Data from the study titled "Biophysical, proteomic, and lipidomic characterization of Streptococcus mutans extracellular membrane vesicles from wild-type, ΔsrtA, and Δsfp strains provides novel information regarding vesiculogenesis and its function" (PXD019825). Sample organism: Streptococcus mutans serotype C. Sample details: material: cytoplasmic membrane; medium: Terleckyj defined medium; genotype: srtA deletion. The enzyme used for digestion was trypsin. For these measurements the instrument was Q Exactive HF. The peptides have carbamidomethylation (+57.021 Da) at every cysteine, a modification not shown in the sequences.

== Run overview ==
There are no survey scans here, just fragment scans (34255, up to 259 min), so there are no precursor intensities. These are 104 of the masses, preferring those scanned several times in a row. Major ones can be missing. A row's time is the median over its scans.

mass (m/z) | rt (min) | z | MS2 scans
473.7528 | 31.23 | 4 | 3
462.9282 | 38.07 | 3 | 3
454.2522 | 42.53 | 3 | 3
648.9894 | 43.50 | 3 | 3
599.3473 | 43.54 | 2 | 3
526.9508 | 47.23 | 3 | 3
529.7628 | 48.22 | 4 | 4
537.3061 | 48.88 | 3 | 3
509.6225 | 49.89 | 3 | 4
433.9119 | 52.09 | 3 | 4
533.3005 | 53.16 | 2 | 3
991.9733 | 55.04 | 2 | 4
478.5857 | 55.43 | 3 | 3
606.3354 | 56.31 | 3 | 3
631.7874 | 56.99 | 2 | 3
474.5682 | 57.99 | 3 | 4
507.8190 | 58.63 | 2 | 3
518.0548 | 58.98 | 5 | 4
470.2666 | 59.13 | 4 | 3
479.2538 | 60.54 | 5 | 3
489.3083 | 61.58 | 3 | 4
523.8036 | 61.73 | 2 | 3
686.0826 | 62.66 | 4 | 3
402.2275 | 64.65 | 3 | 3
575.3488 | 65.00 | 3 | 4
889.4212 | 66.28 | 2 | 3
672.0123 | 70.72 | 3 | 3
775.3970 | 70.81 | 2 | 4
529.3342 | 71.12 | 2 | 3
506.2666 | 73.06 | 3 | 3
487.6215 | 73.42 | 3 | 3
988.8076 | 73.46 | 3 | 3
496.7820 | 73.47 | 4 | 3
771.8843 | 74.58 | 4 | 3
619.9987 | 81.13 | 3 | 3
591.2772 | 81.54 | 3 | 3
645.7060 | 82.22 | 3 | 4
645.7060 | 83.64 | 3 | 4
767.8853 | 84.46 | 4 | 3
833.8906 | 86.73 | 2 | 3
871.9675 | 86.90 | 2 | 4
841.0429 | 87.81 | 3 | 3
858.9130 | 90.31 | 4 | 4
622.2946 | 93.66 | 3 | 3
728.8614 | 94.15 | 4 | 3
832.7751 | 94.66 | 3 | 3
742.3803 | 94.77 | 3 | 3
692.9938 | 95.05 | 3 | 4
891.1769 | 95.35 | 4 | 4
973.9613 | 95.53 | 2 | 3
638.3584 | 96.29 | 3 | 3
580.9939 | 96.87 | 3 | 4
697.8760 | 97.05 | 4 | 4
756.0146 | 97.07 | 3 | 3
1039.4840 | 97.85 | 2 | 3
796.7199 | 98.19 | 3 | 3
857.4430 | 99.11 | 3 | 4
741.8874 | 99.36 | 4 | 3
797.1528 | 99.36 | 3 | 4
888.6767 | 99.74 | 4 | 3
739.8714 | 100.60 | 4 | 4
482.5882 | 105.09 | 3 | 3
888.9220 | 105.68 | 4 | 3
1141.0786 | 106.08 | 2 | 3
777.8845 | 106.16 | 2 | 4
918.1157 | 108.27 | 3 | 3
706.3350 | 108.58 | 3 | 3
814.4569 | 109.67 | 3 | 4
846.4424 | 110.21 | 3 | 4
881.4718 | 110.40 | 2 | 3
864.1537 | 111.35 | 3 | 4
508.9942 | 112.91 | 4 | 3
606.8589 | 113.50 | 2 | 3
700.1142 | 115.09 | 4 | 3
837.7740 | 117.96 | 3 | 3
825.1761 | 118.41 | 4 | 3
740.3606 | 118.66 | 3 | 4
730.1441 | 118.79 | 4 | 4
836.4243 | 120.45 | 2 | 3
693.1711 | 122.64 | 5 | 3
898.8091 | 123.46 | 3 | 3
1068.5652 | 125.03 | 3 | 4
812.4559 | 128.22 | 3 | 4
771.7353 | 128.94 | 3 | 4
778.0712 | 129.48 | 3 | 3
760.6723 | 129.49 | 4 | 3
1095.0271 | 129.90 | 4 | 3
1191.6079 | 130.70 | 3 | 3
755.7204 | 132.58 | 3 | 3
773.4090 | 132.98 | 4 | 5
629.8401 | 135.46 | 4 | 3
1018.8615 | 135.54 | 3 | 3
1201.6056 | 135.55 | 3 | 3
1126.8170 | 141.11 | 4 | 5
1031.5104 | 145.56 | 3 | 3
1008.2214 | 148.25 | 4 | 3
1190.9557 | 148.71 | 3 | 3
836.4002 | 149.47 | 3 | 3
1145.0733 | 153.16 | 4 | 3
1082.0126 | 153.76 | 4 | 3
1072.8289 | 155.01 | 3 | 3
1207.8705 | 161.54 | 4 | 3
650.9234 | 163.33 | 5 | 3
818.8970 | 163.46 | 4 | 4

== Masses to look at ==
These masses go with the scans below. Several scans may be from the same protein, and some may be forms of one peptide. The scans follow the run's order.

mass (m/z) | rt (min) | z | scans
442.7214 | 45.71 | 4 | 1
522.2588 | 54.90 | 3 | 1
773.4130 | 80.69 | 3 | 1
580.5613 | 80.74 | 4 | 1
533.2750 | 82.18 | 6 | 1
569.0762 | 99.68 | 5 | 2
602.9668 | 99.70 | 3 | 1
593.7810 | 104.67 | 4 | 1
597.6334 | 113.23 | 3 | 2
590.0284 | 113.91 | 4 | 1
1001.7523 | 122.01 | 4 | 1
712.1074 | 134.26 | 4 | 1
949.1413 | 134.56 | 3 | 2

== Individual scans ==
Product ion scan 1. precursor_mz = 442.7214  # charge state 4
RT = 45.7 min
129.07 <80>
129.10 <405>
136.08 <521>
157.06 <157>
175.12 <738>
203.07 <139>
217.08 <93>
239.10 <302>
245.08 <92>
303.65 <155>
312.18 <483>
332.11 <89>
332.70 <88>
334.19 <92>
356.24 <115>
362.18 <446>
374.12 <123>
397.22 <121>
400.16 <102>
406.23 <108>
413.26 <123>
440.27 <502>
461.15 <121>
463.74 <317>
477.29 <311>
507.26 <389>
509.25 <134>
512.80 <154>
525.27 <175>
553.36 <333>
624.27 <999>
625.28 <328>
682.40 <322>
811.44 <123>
Proposed peptide: ELHFDISDEELKHR
P(correct): 99%
Alternatives: -
Fragment assignments:
y1 175.12
internal SD 203.07
internal DE-CO 217.08
internal DE 245.08
y2 312.18
internal SDE 332.11
y5-H2O++ 332.70
b3-H2O 362.18
internal DEE 374.12
y6-H2O++ 397.22
internal HFD 400.16
y6++ 406.23
y3 440.27
internal SDEE 461.15
y7++ 463.74
y8++ 507.26
y12+++ 509.25
y4 553.36
b5-H2O 624.27
y5 682.40
y6 811.44

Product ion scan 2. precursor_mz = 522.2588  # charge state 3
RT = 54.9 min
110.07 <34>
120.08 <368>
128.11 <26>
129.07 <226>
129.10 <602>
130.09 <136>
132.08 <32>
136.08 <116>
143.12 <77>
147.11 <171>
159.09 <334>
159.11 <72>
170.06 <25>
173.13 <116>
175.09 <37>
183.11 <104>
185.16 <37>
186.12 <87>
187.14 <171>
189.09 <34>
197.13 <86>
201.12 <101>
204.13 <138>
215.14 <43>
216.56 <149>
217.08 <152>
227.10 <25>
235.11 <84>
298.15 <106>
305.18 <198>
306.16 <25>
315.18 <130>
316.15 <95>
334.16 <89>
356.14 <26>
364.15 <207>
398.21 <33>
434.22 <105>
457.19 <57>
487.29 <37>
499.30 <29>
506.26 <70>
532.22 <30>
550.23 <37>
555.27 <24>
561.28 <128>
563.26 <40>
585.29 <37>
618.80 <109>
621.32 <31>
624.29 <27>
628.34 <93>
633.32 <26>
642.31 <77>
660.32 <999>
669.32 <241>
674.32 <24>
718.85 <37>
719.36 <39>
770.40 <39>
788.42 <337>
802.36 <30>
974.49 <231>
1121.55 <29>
Proposed peptide: GAVTDFWKPEETGK
P(correct): 99%
Alternatives: -
Fragment assignments:
immonium F 120.08
b2 129.07
y1-H2O 129.10
y1-NH3 130.09
y1 147.11
immonium W 159.09
internal VT-CO 173.13
internal VT-H2O 183.11
y2-H2O 186.12
internal TD-CO 189.09
internal VT 201.12
y2 204.13
internal TD 217.08
internal PE 227.10
y3 305.18
internal FW-CO 306.16
internal WK 315.18
internal VTD 316.15
internal FW 334.16
internal PEE 356.14
internal TDF 364.15
y4 434.22
internal TDFW 550.23
y9++ 561.28
y10++ 618.80
y6-H2O 642.31
y6 660.32
y11++ 669.32
y12++ 718.85
y12++ 13C 719.36
y7-H2O 770.40
y7 788.42
y8 974.49
y9 1121.55

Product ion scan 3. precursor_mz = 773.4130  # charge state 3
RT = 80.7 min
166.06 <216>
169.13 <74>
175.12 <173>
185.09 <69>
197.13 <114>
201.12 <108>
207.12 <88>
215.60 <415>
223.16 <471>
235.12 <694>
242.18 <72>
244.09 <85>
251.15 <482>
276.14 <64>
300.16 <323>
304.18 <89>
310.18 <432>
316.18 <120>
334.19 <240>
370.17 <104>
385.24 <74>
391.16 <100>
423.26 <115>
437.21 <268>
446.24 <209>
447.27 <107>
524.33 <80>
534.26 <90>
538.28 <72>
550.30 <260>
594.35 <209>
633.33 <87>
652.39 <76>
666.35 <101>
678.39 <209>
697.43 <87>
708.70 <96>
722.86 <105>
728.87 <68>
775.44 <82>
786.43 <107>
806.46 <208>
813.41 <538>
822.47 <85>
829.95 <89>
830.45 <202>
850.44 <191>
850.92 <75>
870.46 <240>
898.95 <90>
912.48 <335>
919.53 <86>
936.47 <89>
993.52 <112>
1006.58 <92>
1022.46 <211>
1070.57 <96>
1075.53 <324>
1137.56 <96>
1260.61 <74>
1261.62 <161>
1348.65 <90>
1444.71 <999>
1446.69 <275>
Proposed peptide: VPHLADLKPSGQYVFQDLYK
P(correct): 99%
Alternatives: -
Fragment assignments:
a2 169.13
b2 197.13
internal LAD 300.16
y2 310.18
b3-H2O 316.18
b3 334.19
internal PSGQ 370.17
internal FQD 391.16
y3 423.26
internal HLAD 437.21
b4 447.27
y4 538.28
b6 633.33
y5 666.35
y12++ 722.86
y6 813.41
y7 912.48
y16++ 936.47
y8 1075.53
y10 1260.61
y12 1444.71
Another precursor seems to contribute: TGGEFGLPHGLAISIAM[+15.9949]QHVIR (3+), giving y1 175.12, y4 524.33, y7 870.46, y9 1070.57, b12 1137.56

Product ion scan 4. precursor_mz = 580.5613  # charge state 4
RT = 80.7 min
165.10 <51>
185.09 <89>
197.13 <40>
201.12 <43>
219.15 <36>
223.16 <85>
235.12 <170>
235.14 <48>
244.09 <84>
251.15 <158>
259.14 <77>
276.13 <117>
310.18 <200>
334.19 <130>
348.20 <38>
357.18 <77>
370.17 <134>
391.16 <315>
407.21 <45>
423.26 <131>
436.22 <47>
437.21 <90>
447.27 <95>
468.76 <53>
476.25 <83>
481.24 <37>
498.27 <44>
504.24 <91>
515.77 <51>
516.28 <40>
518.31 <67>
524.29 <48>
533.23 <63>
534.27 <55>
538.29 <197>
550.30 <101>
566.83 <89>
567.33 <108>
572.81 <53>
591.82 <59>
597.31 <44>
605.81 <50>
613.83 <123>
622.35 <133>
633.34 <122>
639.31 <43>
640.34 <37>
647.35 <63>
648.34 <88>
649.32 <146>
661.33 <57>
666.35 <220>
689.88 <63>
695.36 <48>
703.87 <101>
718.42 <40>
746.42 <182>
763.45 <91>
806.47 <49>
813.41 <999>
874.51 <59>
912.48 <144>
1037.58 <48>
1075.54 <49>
Proposed peptide: VPHLADLKPSGQYVFQDLYK selected as M+1
P(correct): 99%
Alternatives: -
Fragment assignments:
internal PS 185.09
b2 197.13
internal HL-CO 223.16
internal PH 235.12
internal QD 244.09
internal HL 251.15
internal FQ 276.13
y2 310.18
b3 334.19
internal PHL 348.20
internal QDL 357.18
internal PSGQ 370.17
internal FQD 391.16
y6++ 407.21
y3 423.26
internal HLAD 437.21
b4 447.27
internal FQDL 504.24
b5 518.31
internal PSGQY 533.23
y4 538.29
b12-NH3++ 613.83
b12++ 622.35
b6 633.34
internal PHLADL 647.35
y5-H2O 648.34
y5-NH3 649.32
y5 666.35
b13-NH3++ 695.36
b13++ 703.87
a7 718.42
b7 746.42
y6 813.41
b8 874.51
y7 912.48
y8 1075.54

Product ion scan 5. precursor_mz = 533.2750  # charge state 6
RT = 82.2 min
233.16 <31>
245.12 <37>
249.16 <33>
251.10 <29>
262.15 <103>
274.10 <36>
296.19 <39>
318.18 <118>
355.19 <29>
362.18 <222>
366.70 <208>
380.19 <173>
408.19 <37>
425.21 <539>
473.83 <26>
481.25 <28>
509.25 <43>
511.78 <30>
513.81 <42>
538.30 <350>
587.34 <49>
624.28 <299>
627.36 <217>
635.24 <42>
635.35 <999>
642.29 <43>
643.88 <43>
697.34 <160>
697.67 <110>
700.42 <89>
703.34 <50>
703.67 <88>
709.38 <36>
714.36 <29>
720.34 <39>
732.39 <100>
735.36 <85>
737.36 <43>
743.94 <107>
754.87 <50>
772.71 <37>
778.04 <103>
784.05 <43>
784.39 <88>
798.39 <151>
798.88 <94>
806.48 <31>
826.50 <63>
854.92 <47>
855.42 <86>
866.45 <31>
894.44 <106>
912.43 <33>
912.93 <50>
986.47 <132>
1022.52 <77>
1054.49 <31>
Proposed peptide: ELHFDISDEELKHRQETIELPPLYSR
P(correct): 90%
Alternatives: -
Fragment assignments:
y2-NH3 245.12
internal YS 251.10
y2 262.15
y5++ 318.18
b3-H2O 362.18
y6++ 366.70
b3 380.19
y3-NH3 408.19
y3 425.21
b4-H2O 509.25
y4 538.30
b5-H2O 624.28
y5 635.35
b5 642.29
b17+++ 703.34
b17+++ 13C 703.67
b6-H2O 737.36
b19+++ 784.05
b19+++ 13C 784.39
y25+++ 1022.52

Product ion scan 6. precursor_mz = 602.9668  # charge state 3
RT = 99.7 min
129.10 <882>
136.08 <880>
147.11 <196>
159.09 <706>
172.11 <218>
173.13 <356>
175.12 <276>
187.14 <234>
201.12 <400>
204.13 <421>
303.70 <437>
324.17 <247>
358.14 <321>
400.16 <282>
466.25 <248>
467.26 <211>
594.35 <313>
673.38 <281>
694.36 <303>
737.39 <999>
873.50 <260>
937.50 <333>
Proposed peptide: GGPGMPEMLSLSSM[+15.9949]IVGK
P(correct): 90%
Alternatives: -
Fragment assignments:
y1-H2O 129.10
y1 147.11
y2 204.13
internal MPE 358.14
b5 400.16
y7-CH4SO 673.38
y7 737.39
y9-CH4SO 873.50
y9 937.50

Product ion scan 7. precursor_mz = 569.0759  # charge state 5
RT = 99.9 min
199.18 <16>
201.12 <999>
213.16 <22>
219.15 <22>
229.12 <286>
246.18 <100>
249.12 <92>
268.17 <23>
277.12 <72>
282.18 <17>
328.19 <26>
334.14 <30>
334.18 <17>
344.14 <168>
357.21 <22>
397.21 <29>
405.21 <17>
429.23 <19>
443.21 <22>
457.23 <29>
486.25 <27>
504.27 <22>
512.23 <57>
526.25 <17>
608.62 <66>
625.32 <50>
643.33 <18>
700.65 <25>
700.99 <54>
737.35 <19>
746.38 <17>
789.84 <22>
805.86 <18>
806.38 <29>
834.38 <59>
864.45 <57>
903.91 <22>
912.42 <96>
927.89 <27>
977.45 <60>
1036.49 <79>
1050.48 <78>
Proposed peptide: DIDLVSVFEGVGHWNHGDMTKEEVK
P(correct): 99%
Alternatives: -
Fragment assignments:
a2 201.12
internal LV 213.16
b2 229.12
y2 246.18
internal FE-CO 249.12
internal FE 277.12
internal DLV 328.19
internal FEG 334.14
internal SVF 334.18
b3 344.14
y3-H2O 357.21
a4 429.23
b4 457.23
y4-H2O 486.25
y4 504.27
y16+++ 608.62
b6-H2O 625.32
b6 643.33
y18+++ 700.65
y18+++ 13C 700.99
y12++ 737.35
y13++ 805.86
y14++ 834.38
y7 864.45
y16-NH3++ 903.91
y16++ 912.42
y9 1036.49
y18++ 1050.48

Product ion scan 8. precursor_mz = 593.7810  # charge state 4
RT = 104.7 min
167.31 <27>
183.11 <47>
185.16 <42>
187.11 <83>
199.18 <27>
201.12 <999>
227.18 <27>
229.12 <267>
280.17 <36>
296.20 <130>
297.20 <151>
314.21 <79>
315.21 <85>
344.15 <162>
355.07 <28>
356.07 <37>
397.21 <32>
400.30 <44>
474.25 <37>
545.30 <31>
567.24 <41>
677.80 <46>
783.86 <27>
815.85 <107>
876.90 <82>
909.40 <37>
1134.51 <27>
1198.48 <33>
Compared with scan 7, this peptide measures about 469.25 Da lighter. The peaks in common include that scan's b2 and b3. Moved by the same mass, divided by the ion's charge: that scan's y9 to 567.24 (y5 here), y16++ to 677.80 (y12++ here), y18++ to 815.85 (y14++ here).
Proposed peptide: DIDLVSVFEGVGHWNHGDM[+15.9949]TK
P(correct): 90%
Alternatives: -
Fragment assignments:
internal VS 187.11
a2 201.12
b2 229.12
b3 344.15
y5 567.24
y12++ 677.80
y14-CH4SO++ 783.86
y14++ 815.85
y10-CH4SO 1134.51
y10 1198.48

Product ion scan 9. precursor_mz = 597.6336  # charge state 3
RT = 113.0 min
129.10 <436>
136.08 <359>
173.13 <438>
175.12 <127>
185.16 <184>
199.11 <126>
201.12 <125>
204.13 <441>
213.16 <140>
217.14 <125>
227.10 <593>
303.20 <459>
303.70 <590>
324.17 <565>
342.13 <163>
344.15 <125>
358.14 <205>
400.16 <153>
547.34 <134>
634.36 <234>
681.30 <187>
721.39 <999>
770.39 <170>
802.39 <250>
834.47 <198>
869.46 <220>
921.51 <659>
Compared with scan 6, the neutral mass is about 16.00 Da lighter. Shared peaks include that scan's b5 and y2. Moved by the same mass: that scan's y7 to 721.39, y9 to 921.51.
Proposed peptide: GGPGMPEMLSLSSMIVGK
P(correct): 90%
Alternatives: -
Fragment assignments:
y1-H2O 129.10
y2 204.13
y3 303.20
internal MPE 358.14
b5 400.16
y6 634.36
y7 721.39
y8 834.47
y9 921.51

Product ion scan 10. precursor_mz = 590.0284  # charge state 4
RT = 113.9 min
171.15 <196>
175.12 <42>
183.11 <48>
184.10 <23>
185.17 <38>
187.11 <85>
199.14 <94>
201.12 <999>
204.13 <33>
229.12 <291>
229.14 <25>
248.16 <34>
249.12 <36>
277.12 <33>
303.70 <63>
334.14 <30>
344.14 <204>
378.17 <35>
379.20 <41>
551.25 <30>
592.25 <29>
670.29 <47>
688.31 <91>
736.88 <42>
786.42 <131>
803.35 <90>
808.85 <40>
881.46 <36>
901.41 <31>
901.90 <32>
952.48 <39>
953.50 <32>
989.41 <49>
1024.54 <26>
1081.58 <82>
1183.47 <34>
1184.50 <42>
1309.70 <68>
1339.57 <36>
Relative to scan 8, this peptide measures about 15.01 Da lighter. Shared peaks include scan 8's b2 and b3. Shifted by that mass, divided by the ion's charge: scan 8's y10 to 1183.47, y12++ to 670.29.
Proposed peptide: DIDLVSVFEGVGHWN[+0.9840]HGDMTK
P(correct): 98%
Alternatives: -
Fragment assignments:
internal VS 187.11
a2 201.12
b2 229.12
y2 248.16
internal FE-CO 249.12
internal FE 277.12
internal FEG 334.14
b3 344.14
y3 379.20
y5 551.25
y10++ 592.25
y12++ 670.29
y6 688.31
y7 803.35
y16++ 901.41
y8 989.41
y10 1183.47
y12 1339.57

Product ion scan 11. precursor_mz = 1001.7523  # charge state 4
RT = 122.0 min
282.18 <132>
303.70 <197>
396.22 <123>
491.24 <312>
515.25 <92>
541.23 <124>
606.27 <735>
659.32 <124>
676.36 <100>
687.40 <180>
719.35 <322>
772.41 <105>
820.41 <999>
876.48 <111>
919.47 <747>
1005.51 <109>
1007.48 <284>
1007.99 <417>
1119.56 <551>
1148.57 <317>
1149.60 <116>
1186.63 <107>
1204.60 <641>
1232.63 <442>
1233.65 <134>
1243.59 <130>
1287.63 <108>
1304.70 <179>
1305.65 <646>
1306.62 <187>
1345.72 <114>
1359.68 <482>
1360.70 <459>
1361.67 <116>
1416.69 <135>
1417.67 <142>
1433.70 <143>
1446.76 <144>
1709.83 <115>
Proposed peptide: FSGGTYGLVVGHIAPEAQDGGPIAYLQTGDIVTIDQDTK
P(correct): 90%
Alternatives: -
Fragment assignments:
internal IAP 282.18
y4 491.24
y5 606.27
y6 719.35
y7 820.41
y8 919.47
b21++ 1007.48
b21++ 13C 1007.99
y11 1204.60
y12-H2O 1287.63
y12 1305.65
b14 1359.68
y13-NH3 1416.69
y13 1433.70
y15 1709.83

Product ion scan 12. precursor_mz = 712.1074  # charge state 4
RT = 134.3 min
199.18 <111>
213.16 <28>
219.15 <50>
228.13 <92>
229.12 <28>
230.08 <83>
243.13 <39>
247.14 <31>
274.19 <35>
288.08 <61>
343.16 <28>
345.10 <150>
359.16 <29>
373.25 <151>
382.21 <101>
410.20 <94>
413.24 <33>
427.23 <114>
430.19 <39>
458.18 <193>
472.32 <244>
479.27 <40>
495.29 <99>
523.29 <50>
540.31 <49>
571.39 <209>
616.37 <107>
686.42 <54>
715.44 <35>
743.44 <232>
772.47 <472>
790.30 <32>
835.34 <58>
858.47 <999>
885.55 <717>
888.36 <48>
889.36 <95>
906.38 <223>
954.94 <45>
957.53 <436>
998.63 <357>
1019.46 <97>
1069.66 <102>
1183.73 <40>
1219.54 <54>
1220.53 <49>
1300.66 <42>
Proposed peptide: VFNSEEEAIEAVLNDDIVDGDVVVVR
P(correct): 99%
Alternatives: -
Fragment assignments:
internal VL 213.16
a2 219.15
internal LN 228.13
internal DI 229.12
internal ND 230.08
internal IE 243.13
b2 247.14
y2 274.19
internal DGD 288.08
internal LND 343.16
internal NDD 345.10
y3 373.25
internal IEAV 413.24
internal LNDD 458.18
y4 472.32
y9++ 479.27
y5 571.39
y6 686.42
y7 743.44
b7 835.34
y8 858.47
b8-H2O 888.36
b8-NH3 889.36
b8 906.38
y9 957.53
b9 1019.46
b11 1219.54
y12 1300.66
Another precursor seems to contribute: LGANAILGVSIAVAR (2+), giving b5 427.23, b6 540.31, y6 616.37, y8 772.47, y9 885.55, y10 998.63, y11 1069.66

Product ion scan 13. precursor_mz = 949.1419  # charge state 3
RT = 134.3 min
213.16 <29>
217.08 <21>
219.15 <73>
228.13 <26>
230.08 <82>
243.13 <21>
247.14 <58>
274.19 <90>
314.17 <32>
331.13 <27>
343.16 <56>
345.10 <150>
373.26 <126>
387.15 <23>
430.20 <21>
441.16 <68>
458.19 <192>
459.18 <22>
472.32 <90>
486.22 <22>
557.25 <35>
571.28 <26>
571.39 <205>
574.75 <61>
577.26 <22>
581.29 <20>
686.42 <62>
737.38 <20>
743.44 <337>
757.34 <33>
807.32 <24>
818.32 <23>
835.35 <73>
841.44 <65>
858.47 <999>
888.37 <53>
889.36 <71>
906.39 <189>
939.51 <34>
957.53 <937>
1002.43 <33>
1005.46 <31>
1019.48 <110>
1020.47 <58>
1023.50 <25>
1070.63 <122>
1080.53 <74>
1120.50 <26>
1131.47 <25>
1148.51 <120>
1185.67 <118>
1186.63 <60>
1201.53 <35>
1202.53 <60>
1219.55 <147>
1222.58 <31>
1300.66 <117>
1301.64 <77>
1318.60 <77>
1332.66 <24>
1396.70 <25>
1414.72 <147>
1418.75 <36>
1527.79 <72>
The same neutral mass as scan 12, at another charge and at about the same time. Recurring here: scan 12's y3, y4, y5, y6, y7, y8, y9 and y12.
Proposed peptide: VFNSEEEAIEAVLNDDIVDGDVVVVR
P(correct): 99%
Alternatives: -
Fragment assignments:
internal VL 213.16
internal SE 217.08
a2 219.15
internal LN 228.13
internal ND 230.08
internal IE 243.13
b2 247.14
y2 274.19
internal EAI 314.17
internal NSE 331.13
internal LND 343.16
internal NDD 345.10
y3 373.26
internal VDGD 387.15
internal LNDD 458.19
y4 472.32
y5 571.39
b5 577.26
y6 686.42
y7 743.44
b7-NH3 818.32
b7 835.35
y8-NH3 841.44
y8 858.47
b8-H2O 888.37
b8-NH3 889.36
b8 906.39
y9-H2O 939.51
y9 957.53
b9-NH3 1002.43
b9 1019.48
y10 1070.63
b10-NH3 1131.47
b10 1148.51
y11 1185.67
b11-H2O 1201.53
b11-NH3 1202.53
b11 1219.55
y12 1300.66
b12 1318.60
y13-H2O 1396.70
y13 1414.72
y14 1527.79

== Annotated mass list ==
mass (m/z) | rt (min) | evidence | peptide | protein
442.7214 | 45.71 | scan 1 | ELHFDISDEELKHR | ilvD
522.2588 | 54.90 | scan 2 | GAVTDFWKPEETGK | ilvD
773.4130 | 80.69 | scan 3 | VPHLADLKPSGQYVFQDLYK | ilvD
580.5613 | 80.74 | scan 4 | VPHLADLKPSGQYVFQDLYK selected as M+1 | ilvD
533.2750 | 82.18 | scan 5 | ELHFDISDEELKHRQETIELPPLYSR | ilvD
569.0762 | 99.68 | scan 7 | DIDLVSVFEGVGHWNHGDMTKEEVK | ilvD
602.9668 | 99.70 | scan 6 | GGPGMPEMLSLSSM[+15.9949]IVGK | ilvD
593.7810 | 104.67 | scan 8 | DIDLVSVFEGVGHWNHGDM[+15.9949]TK | ilvD
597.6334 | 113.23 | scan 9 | GGPGMPEMLSLSSMIVGK | ilvD
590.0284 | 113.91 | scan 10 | DIDLVSVFEGVGHWN[+0.9840]HGDMTK | ilvD
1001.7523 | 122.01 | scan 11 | FSGGTYGLVVGHIAPEAQDGGPIAYLQTGDIVTIDQDTK | ilvD
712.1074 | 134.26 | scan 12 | VFNSEEEAIEAVLNDDIVDGDVVVVR | ilvD
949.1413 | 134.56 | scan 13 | VFNSEEEAIEAVLNDDIVDGDVVVVR | ilvD

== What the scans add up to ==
- Scans 1, 2, 3, 4, 5, 6, 7, 8, 9, 10, 11, 12 and 13: 9 peptides of Dihydroxy-acid dehydratase (ilvD, Q8DRT7). These scans cover residues 164-188, 307-326, 415-440, 446-463, 477-541 and 557-570 of its 571 residues.